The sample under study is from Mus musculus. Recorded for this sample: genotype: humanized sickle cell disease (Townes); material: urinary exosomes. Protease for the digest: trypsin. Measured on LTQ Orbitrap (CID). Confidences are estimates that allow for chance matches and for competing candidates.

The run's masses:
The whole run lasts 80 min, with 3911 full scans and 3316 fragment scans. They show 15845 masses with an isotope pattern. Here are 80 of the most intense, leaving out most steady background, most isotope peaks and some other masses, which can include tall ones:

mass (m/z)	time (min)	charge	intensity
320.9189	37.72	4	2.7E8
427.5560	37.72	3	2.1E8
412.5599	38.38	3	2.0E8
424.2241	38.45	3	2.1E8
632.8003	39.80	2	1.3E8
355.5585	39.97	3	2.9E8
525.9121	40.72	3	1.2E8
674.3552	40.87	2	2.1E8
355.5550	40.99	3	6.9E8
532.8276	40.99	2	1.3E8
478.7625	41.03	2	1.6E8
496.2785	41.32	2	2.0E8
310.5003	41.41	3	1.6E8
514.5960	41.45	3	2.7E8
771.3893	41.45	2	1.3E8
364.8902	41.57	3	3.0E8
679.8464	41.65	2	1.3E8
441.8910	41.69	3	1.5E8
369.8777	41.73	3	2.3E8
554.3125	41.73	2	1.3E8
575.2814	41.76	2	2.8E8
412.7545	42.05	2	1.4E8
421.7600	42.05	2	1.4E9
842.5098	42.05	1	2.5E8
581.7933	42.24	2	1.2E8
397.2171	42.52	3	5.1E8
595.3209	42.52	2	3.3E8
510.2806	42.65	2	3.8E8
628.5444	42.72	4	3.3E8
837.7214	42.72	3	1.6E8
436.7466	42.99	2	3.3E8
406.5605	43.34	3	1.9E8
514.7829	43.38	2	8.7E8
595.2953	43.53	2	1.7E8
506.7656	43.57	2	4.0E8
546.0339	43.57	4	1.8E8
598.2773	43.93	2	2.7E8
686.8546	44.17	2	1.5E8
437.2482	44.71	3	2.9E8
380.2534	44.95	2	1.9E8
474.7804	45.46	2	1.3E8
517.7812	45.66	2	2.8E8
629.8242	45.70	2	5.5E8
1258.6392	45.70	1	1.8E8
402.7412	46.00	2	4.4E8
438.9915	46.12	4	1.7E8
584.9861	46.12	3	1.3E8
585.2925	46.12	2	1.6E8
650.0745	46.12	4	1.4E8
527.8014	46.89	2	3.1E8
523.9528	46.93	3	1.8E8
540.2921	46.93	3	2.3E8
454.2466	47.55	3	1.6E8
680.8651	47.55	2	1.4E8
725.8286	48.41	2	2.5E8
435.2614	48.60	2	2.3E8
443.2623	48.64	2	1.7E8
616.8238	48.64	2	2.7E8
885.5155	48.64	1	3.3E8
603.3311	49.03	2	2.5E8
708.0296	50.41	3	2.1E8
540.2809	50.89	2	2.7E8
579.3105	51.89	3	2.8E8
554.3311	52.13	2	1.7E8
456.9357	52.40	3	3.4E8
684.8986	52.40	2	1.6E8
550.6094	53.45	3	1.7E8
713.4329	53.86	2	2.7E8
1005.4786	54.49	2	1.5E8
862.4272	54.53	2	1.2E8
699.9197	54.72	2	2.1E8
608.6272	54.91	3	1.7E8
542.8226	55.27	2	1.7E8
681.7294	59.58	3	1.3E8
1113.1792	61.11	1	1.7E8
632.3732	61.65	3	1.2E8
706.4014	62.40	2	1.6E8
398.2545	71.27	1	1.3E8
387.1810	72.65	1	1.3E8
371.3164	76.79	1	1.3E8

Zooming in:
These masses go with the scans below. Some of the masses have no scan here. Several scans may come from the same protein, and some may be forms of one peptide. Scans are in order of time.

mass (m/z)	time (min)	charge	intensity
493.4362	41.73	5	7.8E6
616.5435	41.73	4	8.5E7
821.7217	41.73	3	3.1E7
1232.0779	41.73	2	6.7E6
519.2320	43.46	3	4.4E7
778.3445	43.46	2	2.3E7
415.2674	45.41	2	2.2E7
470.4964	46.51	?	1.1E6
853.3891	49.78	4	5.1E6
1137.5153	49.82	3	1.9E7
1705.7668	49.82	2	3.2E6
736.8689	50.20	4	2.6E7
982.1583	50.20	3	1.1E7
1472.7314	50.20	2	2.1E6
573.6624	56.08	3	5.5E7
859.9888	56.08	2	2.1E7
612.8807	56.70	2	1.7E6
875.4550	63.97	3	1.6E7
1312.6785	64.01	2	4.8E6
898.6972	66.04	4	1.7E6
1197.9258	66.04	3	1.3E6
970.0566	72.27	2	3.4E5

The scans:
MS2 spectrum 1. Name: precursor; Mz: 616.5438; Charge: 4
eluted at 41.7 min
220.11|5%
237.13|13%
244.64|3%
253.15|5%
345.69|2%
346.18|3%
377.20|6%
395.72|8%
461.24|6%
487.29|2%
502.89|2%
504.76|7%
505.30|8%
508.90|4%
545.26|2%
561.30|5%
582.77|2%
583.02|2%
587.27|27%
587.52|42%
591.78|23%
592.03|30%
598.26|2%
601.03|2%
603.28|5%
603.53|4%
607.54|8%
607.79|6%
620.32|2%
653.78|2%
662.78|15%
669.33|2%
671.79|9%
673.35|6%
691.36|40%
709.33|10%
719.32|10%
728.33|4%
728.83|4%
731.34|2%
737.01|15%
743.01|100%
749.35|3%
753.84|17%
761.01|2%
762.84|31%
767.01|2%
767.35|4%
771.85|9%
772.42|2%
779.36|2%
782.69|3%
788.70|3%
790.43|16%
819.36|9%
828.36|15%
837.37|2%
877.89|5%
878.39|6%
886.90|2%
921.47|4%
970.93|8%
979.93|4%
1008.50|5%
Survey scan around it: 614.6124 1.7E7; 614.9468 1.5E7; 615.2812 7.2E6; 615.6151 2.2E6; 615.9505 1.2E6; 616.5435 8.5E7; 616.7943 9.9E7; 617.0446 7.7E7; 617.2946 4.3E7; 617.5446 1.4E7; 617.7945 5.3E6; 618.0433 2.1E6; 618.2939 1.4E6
Peak annotations: {"377.20": "y3 +TEK", "505.30": "y4 +K", "253.15": "y4²⁺", "620.32": "y5 +D", "691.36": "y6 +A", "346.18": "y6²⁺", "790.43": "y7 +V", "395.72": "y7²⁺", "921.47": "y8 +M", "461.24": "y8²⁺", "1008.50": "y9 +S", "504.76": "y9²⁺", "561.30": "y10²⁺ +L", "669.33": "y12²⁺ +SE", "749.35": "y13²⁺ +C[+57.0215]", "878.39": "y15²⁺ +EE", "709.33": "y18³⁺ +VRD", "743.01": "y19³⁺ +T", "788.70": "y20³⁺ +H", "591.78": "y20⁴⁺", "237.13": "b2 +VH", "671.79": "b11²⁺", "728.33": "b12²⁺ +L", "771.85": "b13²⁺ +S", "837.37": "b14²⁺ +M", "886.90": "b15²⁺ +V", "979.93": "b17²⁺ +AD", "487.29": "y4-H2O", "244.64": "y4-NH3²⁺", "673.35": "y6-H2O", "772.42": "y7-H2O", "345.69": "b6-H2O²⁺", "598.26": "b10-H2O²⁺", "662.78": "b11-H2O²⁺", "719.32": "b12-H2O²⁺", "762.84": "b13-H2O²⁺", "828.36": "b14-H2O²⁺", "877.89": "b15-H2O²⁺", "970.93": "b17-H2O²⁺", "592.03": "y20⁴⁺+i", "728.83": "b12²⁺+i"}
Putative peptide: VHTVRDEEC[+57.0215]SELSMVADKTEK
Chance of being right: 99%
From: Major urinary protein 17 (Mup17, B5X0G2)

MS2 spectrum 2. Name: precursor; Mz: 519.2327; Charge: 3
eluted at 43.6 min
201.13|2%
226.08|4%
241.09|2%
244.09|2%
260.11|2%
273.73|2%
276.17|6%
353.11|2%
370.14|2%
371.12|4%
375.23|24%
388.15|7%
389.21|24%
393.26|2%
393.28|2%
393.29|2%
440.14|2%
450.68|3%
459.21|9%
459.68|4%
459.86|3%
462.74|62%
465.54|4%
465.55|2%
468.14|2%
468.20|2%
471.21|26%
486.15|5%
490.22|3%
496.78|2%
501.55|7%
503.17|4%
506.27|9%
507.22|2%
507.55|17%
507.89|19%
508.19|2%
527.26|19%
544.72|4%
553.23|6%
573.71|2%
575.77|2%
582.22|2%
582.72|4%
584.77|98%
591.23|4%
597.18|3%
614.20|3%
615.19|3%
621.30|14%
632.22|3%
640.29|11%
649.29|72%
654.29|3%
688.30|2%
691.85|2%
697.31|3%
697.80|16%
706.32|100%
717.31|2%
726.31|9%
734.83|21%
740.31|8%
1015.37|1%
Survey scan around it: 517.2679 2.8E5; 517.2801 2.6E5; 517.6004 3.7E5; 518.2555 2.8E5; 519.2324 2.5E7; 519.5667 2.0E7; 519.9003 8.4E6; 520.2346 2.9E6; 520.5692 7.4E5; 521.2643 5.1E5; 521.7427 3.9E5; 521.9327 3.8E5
Peak annotations: {"276.17": "y2 +TR", "375.23": "y3 +V", "506.27": "y4 +M", "621.30": "y5 +D", "389.21": "y6²⁺ +R", "462.74": "y7²⁺ +F", "527.26": "y8²⁺ +E", "584.77": "y9²⁺ +D", "649.29": "y10²⁺ +E", "706.32": "y11²⁺ +N", "471.21": "y11³⁺", "734.83": "y12²⁺ +G", "490.22": "y12³⁺", "388.15": "b4", "503.17": "b5 +D", "632.22": "b6 +E", "468.20": "b8²⁺ +FR", "591.23": "b10²⁺ +DM", "575.77": "y9-H2O²⁺", "640.29": "y10-H2O²⁺", "697.31": "y11-H2O²⁺", "697.80": "y11-NH3²⁺", "726.31": "y12-NH3²⁺", "241.09": "b3-H2O", "370.14": "b4-H2O", "371.12": "b4-NH3", "486.15": "b5-NH3", "614.20": "b6-H2O", "615.19": "b6-NH3", "459.68": "b8-NH3²⁺", "582.22": "b10-H2O²⁺", "582.72": "b10-NH3²⁺", "226.08": "int(NE-H2O)", "244.09": "int(NE)"}
Putative peptide: SGNEDEFRDMVTR
Chance of being right: 99%
From: Pancreatic alpha-amylase 2a5 (Amy2a5, P00688)

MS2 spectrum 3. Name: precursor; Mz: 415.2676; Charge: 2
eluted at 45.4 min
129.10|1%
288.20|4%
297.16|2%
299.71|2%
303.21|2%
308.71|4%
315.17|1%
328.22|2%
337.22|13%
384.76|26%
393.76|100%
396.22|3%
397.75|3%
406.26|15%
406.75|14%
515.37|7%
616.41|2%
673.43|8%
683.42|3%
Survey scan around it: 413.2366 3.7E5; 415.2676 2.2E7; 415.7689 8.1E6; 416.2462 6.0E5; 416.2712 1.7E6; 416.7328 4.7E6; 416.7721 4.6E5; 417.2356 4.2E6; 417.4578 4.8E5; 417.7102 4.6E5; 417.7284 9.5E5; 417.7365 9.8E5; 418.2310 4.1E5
Peak annotations: {"303.21": "y2 +RK", "515.37": "y4 +VI", "616.41": "y5 +T", "308.71": "y5²⁺", "673.43": "y6 +G", "337.22": "y6²⁺", "315.17": "b3 +[+43.0058]-LGT", "683.42": "b6 +VIR", "299.71": "y5-H2O²⁺", "328.22": "y6-H2O²⁺", "297.16": "b3-H2O", "396.22": "b4-H2O", "129.10": "a1", "406.26": "p-H2O²⁺", "406.75": "p-NH3²⁺"}
Putative peptide: [+43.0058]-LGTVIRK
Chance of being right: 90%
From: Pancreatic alpha-amylase 2a5 (Amy2a5, P00688)

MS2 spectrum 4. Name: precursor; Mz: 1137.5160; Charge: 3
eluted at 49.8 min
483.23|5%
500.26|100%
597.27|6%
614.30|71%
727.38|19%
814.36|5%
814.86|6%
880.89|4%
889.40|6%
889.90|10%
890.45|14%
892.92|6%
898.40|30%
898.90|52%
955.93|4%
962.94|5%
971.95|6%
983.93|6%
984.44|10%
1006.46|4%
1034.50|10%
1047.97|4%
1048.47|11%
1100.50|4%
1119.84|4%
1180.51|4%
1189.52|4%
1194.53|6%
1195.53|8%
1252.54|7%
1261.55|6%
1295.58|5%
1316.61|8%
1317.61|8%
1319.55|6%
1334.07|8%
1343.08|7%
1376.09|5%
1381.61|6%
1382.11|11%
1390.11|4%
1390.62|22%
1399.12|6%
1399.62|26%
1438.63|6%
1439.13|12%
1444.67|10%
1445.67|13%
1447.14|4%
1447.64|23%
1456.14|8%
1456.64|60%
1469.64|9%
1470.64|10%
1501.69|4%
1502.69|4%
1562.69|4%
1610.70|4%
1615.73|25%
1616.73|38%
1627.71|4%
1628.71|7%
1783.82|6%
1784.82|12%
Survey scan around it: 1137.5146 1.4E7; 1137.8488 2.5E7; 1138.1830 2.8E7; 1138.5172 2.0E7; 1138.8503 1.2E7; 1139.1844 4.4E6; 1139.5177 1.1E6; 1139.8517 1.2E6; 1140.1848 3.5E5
Peak annotations: {"500.26": "y4", "614.30": "y5 +N", "727.38": "y6 +L", "890.45": "y7 +Y", "1034.50": "y9 +GS", "1194.53": "y10 +C[+57.0215]", "1295.58": "y11 +T", "1469.64": "y13 +SS", "1627.71": "y15 +GT", "814.36": "y15²⁺", "898.40": "y17²⁺ +PA", "983.93": "y19²⁺ +GN", "1047.97": "y21²⁺ +GA", "1316.61": "b11", "1444.67": "b13 +GA", "1501.69": "b14 +G", "1615.73": "b15 +N", "1783.82": "b17 +PA", "1399.12": "b27²⁺", "1456.14": "b28²⁺ +N", "483.23": "y4-NH3", "597.27": "y5-NH3", "889.40": "y17-H2O²⁺", "962.94": "b19-NH3²⁺", "1006.46": "b20-NH3²⁺", "1100.50": "b22-NH3²⁺", "1180.51": "b23-NH3²⁺", "1252.54": "b25-NH3²⁺", "1334.07": "b26-NH3²⁺", "1390.11": "b27-H2O²⁺", "1390.62": "b27-NH3²⁺", "1447.14": "b28-H2O²⁺", "1447.64": "b28-NH3²⁺", "814.86": "y15²⁺+i", "889.90": "y17-H2O²⁺+i", "898.90": "y17²⁺+i", "984.44": "y19²⁺+i", "1195.53": "y10+i", "1317.61": "b11+i", "1445.67": "b13+i", "1470.64": "y13+i", "1502.69": "b14+i", "1616.73": "b15+i", "1628.71": "y15+i", "1784.82": "b17+i"}
Putative peptide: IYVDAVINHMC[+57.0215]GAGNPAGTSSTC[+57.0215]GSYLNPNNR
Chance of being right: 90%
From: Pancreatic alpha-amylase 2a5 (Amy2a5, P00688)

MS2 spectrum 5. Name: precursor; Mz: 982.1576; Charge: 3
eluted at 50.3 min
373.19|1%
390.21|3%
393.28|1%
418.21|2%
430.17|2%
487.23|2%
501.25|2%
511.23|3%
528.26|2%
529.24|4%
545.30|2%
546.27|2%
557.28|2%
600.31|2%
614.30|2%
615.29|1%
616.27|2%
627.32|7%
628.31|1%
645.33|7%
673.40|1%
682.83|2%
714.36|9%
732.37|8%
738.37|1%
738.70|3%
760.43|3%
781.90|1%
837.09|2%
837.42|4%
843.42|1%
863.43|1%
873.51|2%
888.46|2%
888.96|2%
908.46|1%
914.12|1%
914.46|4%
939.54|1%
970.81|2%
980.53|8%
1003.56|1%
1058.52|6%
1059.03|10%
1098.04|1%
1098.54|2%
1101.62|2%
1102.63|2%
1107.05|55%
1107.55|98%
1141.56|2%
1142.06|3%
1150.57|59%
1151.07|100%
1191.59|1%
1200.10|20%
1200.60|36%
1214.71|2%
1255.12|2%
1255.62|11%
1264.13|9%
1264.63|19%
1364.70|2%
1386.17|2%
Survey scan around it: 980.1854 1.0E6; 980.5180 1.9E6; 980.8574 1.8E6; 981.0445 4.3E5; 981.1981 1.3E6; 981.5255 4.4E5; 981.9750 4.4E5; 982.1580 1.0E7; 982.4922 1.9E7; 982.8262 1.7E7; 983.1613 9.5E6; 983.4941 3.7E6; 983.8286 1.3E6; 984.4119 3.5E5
Peak annotations: {"557.28": "y8²⁺", "614.30": "y9²⁺ +N", "682.83": "y10²⁺ +H", "781.90": "y12²⁺ +VV", "888.46": "y14²⁺ +NV", "1058.52": "y17²⁺ +PNE", "1107.05": "y18²⁺ +P", "1150.57": "y19²⁺ +S", "1200.10": "y20²⁺ +V", "1264.13": "y21²⁺ +Q", "914.12": "y24³⁺ +GGV", "418.21": "b5", "546.27": "b6 +Q", "645.33": "b7 +V", "732.37": "b8 +S", "1098.04": "y18-H2O²⁺", "1098.54": "y18-NH3²⁺", "1141.56": "y19-H2O²⁺", "1142.06": "y19-NH3²⁺", "1191.59": "y20-NH3²⁺", "1255.12": "y21-H2O²⁺", "1255.62": "y21-NH3²⁺", "528.26": "b6-H2O", "529.24": "b6-NH3", "627.32": "b7-H2O", "628.31": "b7-NH3", "714.36": "b8-H2O", "908.46": "b10-H2O", "390.21": "a5", "888.96": "y14²⁺+i", "914.46": "y24³⁺+i", "1059.03": "y17²⁺+i", "1107.55": "y18²⁺+i", "1151.07": "y19²⁺+i", "1200.60": "y20²⁺+i", "1264.63": "y21²⁺+i"}
Putative peptide: GFGGVQVSPPNENVVVHNPSRPWWER
Chance of being right: 90%
From: Pancreatic alpha-amylase 2a5 (Amy2a5, P00688)

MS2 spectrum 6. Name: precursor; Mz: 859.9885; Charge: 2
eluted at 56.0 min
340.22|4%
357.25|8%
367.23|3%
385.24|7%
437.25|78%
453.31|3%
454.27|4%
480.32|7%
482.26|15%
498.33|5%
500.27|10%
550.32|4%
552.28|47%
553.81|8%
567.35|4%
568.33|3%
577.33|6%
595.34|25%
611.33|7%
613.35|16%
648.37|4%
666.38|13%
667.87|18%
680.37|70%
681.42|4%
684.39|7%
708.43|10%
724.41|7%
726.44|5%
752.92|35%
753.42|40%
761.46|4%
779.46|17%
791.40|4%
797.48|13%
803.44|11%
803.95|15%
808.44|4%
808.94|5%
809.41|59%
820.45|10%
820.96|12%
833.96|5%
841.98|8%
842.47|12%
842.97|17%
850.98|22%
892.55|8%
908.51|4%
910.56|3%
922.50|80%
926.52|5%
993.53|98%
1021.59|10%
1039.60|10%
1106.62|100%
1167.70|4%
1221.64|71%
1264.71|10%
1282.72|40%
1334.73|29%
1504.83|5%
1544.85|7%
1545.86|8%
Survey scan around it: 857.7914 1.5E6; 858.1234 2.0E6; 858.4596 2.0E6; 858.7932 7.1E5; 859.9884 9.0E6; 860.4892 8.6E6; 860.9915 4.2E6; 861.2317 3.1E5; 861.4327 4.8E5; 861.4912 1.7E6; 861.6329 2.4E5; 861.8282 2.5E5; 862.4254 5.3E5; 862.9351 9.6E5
Peak annotations: {"437.25": "y3 +YVR", "552.28": "y4 +D", "680.37": "y5 +K", "809.41": "y6 +E", "922.50": "y7 +L", "993.53": "y8 +A", "1106.62": "y9 +L", "553.81": "y9²⁺", "1221.64": "y10 +D", "611.33": "y10²⁺", "1334.73": "y11 +L", "667.87": "y11²⁺", "724.41": "y12²⁺ +L", "1504.83": "y13 +G", "752.92": "y13²⁺", "803.44": "y14²⁺ +T", "385.24": "b4", "498.33": "b5 +L", "613.35": "b6 +D", "726.44": "b7 +L", "797.48": "b8 +A", "910.56": "b9 +L", "1039.60": "b10 +E", "1167.70": "b11 +K", "1282.72": "b12 +D", "1544.85": "b14 +YV", "791.40": "y6-H2O", "367.23": "b4-H2O", "480.32": "b5-H2O", "595.34": "b6-H2O", "708.43": "b7-H2O", "779.46": "b8-H2O", "892.55": "b9-H2O", "1021.59": "b10-H2O", "1264.71": "b12-H2O", "357.25": "a4", "850.98": "p-H2O²⁺", "753.42": "y13²⁺+i", "803.95": "y14²⁺+i", "1545.86": "b14+i"}
Putative peptide: LTGLLDLALEKDYVR
Chance of being right: 99%
From: Pancreatic alpha-amylase 2a5 (Amy2a5, P00688)

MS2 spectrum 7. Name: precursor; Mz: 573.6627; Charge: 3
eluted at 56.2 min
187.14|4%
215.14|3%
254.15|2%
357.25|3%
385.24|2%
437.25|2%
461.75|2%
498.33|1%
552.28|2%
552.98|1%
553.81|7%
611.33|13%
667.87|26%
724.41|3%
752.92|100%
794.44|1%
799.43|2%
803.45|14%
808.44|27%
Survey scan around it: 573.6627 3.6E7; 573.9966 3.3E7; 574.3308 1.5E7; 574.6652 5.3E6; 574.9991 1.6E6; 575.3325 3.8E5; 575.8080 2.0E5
Same neutral mass as scan 6, in a different charge state and at about the same time. Shared peaks include that scan's y3, y4, y9²⁺, y10²⁺, y11²⁺, y12²⁺, y13²⁺ and y14²⁺.
Peak annotations: {"437.25": "y3 +YVR", "552.28": "y4 +D", "461.75": "y7²⁺ +LEK", "553.81": "y9²⁺ +LA", "611.33": "y10²⁺ +D", "667.87": "y11²⁺ +L", "724.41": "y12²⁺ +L", "752.92": "y13²⁺ +G", "803.45": "y14²⁺ +T", "215.14": "b2 +LT", "385.24": "b4 +GL", "498.33": "b5 +L", "794.44": "y14-H2O²⁺", "254.15": "b3-H2O", "187.14": "a2", "357.25": "a4"}
Putative peptide: LTGLLDLALEKDYVR
Chance of being right: 99%
From: Pancreatic alpha-amylase 2a5 (Amy2a5, P00688)

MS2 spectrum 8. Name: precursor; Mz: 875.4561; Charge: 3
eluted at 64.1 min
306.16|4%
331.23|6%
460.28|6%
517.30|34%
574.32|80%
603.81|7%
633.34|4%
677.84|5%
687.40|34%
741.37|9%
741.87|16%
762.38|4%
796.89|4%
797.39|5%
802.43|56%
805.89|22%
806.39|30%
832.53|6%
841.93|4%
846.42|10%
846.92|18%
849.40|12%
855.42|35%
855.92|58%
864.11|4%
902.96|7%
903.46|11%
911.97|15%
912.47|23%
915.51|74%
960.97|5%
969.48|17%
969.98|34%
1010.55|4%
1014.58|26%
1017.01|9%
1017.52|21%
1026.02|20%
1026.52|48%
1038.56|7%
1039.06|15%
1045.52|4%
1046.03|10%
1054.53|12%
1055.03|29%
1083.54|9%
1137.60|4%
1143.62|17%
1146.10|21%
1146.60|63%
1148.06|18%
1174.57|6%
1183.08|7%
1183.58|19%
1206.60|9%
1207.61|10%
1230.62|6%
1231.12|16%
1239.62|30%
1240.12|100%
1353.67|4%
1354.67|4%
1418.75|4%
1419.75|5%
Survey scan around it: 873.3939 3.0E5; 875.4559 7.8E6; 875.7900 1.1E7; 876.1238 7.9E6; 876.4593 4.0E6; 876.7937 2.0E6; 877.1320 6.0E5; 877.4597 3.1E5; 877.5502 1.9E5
Peak annotations: {"331.23": "y3 +AIK", "460.28": "y4 +E", "517.30": "y5 +G", "574.32": "y6 +G", "687.40": "y7 +L", "802.43": "y8 +D", "915.51": "y9 +I", "1014.58": "y10 +V", "1143.62": "y11 +E", "1418.75": "y13 +FQ", "1038.56": "y19²⁺", "1146.10": "y21²⁺ +SQ", "849.40": "b7", "1206.60": "b10 +PFI", "603.81": "b10²⁺", "1353.67": "b11 +F", "741.37": "b12²⁺ +Q", "805.89": "b13²⁺ +E", "855.42": "b14²⁺ +V", "911.97": "b15²⁺ +I", "969.48": "b16²⁺ +D", "1026.02": "b17²⁺ +L", "1054.53": "b18²⁺ +G", "1183.08": "b21²⁺ +GEA", "1239.62": "b22²⁺ +I", "1137.60": "y21-NH3²⁺", "796.89": "b13-H2O²⁺", "846.42": "b14-H2O²⁺", "902.96": "b15-H2O²⁺", "960.97": "b16-NH3²⁺", "1017.01": "b17-H2O²⁺", "1017.52": "b17-NH3²⁺", "1045.52": "b18-H2O²⁺", "1046.03": "b18-NH3²⁺", "1174.57": "b21-NH3²⁺", "1230.62": "b22-H2O²⁺", "1231.12": "b22-NH3²⁺", "306.16": "a2", "633.34": "int(PFIFQ)", "762.38": "int(PFIFQE)", "741.87": "b12²⁺+i", "797.39": "b13-H2O²⁺+i", "806.39": "b13²⁺+i", "846.92": "b14-H2O²⁺+i", "855.92": "b14²⁺+i", "903.46": "b15-H2O²⁺+i", "912.47": "b15²⁺+i", "969.98": "b16²⁺+i", "1039.06": "y19²⁺+i", "1055.03": "b18²⁺+i", "1183.58": "b21²⁺+i", "1207.61": "b10+i", "1354.67": "b11+i", "1419.75": "y13+i"}
Putative peptide: WFSQGSRPFIFQEVIDLGGEAIK
Chance of being right: 99%
From: Pancreatic alpha-amylase 2a5 (Amy2a5, P00688)

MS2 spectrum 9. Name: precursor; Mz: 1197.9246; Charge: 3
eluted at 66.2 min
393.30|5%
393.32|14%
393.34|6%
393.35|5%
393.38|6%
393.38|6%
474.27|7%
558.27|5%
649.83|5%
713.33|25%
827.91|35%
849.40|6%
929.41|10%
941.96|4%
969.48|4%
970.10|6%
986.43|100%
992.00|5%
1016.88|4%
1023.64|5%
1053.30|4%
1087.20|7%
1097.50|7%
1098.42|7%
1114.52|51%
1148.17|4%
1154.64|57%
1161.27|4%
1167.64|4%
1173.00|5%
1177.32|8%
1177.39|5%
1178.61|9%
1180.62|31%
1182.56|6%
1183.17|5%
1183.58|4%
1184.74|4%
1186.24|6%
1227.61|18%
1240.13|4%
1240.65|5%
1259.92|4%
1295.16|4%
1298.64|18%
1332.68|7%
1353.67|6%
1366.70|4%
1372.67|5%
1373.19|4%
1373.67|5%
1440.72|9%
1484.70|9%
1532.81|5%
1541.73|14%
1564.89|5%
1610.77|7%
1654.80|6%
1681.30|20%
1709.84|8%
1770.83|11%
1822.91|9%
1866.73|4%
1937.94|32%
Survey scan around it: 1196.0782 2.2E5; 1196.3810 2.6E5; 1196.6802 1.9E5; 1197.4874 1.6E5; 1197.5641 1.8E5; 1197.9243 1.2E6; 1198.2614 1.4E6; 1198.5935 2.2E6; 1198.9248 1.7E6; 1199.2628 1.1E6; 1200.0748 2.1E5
Compared with scan 8, the neutral mass is about 967.41 Da heavier. Recurring here: scan 8's b7, b11 and b16²⁺. Moved by the same mass: that scan's y3 to 1298.64 (y12 here), y5 to 1484.70 (y14 here), y6 to 1541.73 (y15 here), y7 to 1654.80 (y16 here).
Peak annotations: {"713.33": "y6", "929.41": "y8 +SE", "986.43": "y9 +G", "1114.52": "y10 +K", "1227.61": "y11 +I", "1298.64": "y12 +A", "649.83": "y12²⁺", "1484.70": "y14 +GE", "1541.73": "y15 +G", "1654.80": "y16 +L", "827.91": "y16²⁺", "941.96": "y18²⁺ +ID", "849.40": "b7", "1353.67": "b11", "1610.77": "b13 +QE", "1709.84": "b14 +V", "1822.91": "b15 +I", "1937.94": "b16 +D", "969.48": "b16²⁺", "1097.50": "y10-NH3", "1295.16": "b23-NH3²⁺", "1366.70": "b25-H2O²⁺"}
Putative peptide: WFSQGSRPFIFQEVIDLGGEAIKGSEYFGNGR
Chance of being right: 90%
From: Pancreatic alpha-amylase 2a5 (Amy2a5, P00688)

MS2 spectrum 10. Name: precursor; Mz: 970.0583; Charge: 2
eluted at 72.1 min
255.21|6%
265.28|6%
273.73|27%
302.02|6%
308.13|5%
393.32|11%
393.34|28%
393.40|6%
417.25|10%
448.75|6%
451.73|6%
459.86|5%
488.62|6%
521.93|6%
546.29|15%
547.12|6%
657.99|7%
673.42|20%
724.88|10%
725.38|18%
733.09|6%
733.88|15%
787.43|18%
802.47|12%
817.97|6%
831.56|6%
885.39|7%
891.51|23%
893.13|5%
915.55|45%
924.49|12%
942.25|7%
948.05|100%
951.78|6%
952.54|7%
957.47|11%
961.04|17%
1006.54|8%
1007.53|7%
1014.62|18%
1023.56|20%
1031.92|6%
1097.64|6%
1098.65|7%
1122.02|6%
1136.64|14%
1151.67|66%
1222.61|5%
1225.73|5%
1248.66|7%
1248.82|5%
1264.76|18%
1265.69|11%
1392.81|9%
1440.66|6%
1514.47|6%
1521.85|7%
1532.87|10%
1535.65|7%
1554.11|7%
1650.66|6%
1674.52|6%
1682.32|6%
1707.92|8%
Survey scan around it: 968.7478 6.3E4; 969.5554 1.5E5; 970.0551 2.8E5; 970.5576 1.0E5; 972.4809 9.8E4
Peak annotations: nothing assigned
Putative peptide: no peptide assigned

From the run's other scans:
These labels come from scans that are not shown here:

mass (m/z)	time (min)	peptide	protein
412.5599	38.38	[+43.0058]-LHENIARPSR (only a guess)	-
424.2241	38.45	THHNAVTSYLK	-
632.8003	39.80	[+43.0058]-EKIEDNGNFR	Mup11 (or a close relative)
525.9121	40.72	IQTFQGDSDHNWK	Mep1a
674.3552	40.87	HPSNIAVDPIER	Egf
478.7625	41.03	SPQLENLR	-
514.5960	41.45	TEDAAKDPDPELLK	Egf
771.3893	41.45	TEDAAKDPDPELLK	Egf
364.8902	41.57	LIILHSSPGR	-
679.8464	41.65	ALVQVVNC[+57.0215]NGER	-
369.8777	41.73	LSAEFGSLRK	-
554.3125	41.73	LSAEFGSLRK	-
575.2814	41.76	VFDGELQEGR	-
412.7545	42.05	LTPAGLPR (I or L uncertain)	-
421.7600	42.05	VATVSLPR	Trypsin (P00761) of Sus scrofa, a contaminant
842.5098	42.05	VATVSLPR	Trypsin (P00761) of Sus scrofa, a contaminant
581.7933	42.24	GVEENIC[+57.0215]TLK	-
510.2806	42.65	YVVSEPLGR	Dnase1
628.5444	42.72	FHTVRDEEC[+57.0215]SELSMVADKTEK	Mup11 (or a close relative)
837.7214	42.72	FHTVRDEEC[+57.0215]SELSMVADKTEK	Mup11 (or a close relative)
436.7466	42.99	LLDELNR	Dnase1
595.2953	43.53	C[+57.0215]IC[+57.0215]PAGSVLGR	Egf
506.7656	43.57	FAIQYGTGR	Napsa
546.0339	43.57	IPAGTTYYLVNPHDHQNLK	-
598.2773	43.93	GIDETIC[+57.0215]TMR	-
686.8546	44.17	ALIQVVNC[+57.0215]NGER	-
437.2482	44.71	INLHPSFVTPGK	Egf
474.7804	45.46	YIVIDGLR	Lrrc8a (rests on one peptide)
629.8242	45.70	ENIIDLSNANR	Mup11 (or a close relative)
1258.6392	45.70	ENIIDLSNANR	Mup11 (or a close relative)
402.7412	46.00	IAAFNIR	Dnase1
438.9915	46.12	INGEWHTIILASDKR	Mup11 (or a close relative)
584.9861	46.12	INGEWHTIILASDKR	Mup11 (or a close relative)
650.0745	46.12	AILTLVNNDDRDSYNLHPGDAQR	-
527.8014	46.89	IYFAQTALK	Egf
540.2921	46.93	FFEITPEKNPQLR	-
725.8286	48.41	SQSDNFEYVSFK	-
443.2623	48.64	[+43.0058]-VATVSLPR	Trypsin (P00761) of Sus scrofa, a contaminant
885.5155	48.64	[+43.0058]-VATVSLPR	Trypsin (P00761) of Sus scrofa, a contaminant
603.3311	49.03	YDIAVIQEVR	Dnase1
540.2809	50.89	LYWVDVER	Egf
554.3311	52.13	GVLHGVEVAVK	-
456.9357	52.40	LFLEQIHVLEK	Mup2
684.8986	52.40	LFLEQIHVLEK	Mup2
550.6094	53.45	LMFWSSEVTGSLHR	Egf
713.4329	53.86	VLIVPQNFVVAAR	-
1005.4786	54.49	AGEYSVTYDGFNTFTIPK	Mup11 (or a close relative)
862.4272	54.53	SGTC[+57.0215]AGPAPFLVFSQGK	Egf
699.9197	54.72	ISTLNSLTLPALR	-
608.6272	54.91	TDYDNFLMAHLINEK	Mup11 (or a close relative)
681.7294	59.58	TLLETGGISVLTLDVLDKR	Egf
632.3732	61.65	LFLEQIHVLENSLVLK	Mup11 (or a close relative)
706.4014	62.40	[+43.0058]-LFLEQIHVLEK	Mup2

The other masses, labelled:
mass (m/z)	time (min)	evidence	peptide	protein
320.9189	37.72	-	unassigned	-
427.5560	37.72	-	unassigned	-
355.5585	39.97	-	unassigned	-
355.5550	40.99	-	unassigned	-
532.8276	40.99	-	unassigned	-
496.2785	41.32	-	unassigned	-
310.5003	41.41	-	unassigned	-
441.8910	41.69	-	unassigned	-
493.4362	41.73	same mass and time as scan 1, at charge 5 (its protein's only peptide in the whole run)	VHTVRDEEC[+57.0215]SELSMVADKTEK	Mup17 (rests on one peptide)
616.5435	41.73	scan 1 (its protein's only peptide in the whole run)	VHTVRDEEC[+57.0215]SELSMVADKTEK	Mup17 (rests on one peptide)
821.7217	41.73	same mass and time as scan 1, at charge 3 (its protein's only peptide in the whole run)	VHTVRDEEC[+57.0215]SELSMVADKTEK	Mup17 (rests on one peptide)
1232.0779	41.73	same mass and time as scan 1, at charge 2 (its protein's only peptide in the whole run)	VHTVRDEEC[+57.0215]SELSMVADKTEK	Mup17 (rests on one peptide)
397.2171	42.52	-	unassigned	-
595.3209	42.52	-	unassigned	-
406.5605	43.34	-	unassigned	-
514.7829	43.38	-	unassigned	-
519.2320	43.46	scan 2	SGNEDEFRDMVTR	Amy2a5
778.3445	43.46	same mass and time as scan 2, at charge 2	SGNEDEFRDMVTR	Amy2a5
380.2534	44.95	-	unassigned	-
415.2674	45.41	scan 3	[+43.0058]-LGTVIRK	Amy2a5
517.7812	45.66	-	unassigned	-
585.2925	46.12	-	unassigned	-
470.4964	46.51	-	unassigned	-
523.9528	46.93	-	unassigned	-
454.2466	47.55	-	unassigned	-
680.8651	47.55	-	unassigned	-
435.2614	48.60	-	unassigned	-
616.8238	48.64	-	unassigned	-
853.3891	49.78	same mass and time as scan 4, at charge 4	IYVDAVINHMC[+57.0215]GAGNPAGTSSTC[+57.0215]GSYLNPNNR	Amy2a5
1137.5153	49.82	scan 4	IYVDAVINHMC[+57.0215]GAGNPAGTSSTC[+57.0215]GSYLNPNNR	Amy2a5
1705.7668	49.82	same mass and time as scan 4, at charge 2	IYVDAVINHMC[+57.0215]GAGNPAGTSSTC[+57.0215]GSYLNPNNR	Amy2a5
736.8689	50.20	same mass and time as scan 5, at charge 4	GFGGVQVSPPNENVVVHNPSRPWWER	Amy2a5
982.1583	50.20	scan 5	GFGGVQVSPPNENVVVHNPSRPWWER	Amy2a5
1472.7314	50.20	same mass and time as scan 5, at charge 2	GFGGVQVSPPNENVVVHNPSRPWWER	Amy2a5
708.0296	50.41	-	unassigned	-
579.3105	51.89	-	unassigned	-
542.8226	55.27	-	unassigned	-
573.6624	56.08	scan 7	LTGLLDLALEKDYVR	Amy2a5
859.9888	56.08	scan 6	LTGLLDLALEKDYVR	Amy2a5
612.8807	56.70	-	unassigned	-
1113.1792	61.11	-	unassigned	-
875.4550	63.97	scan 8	WFSQGSRPFIFQEVIDLGGEAIK	Amy2a5
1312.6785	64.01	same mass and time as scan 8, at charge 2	WFSQGSRPFIFQEVIDLGGEAIK	Amy2a5
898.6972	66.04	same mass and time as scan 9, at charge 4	WFSQGSRPFIFQEVIDLGGEAIKGSEYFGNGR	Amy2a5
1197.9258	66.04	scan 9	WFSQGSRPFIFQEVIDLGGEAIKGSEYFGNGR	Amy2a5
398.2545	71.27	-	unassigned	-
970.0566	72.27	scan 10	unassigned	-
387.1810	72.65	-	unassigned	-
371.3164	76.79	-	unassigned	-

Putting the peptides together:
- Scans 2, 3, 4, 5, 6, 7, 8 and 9: 7 peptides of Pancreatic alpha-amylase 2a5 (Amy2a5, P00688). These scans cover residues 51-76, 88-100, 108-139, 174-188, 233-264 and 274-280 of its 508 residues.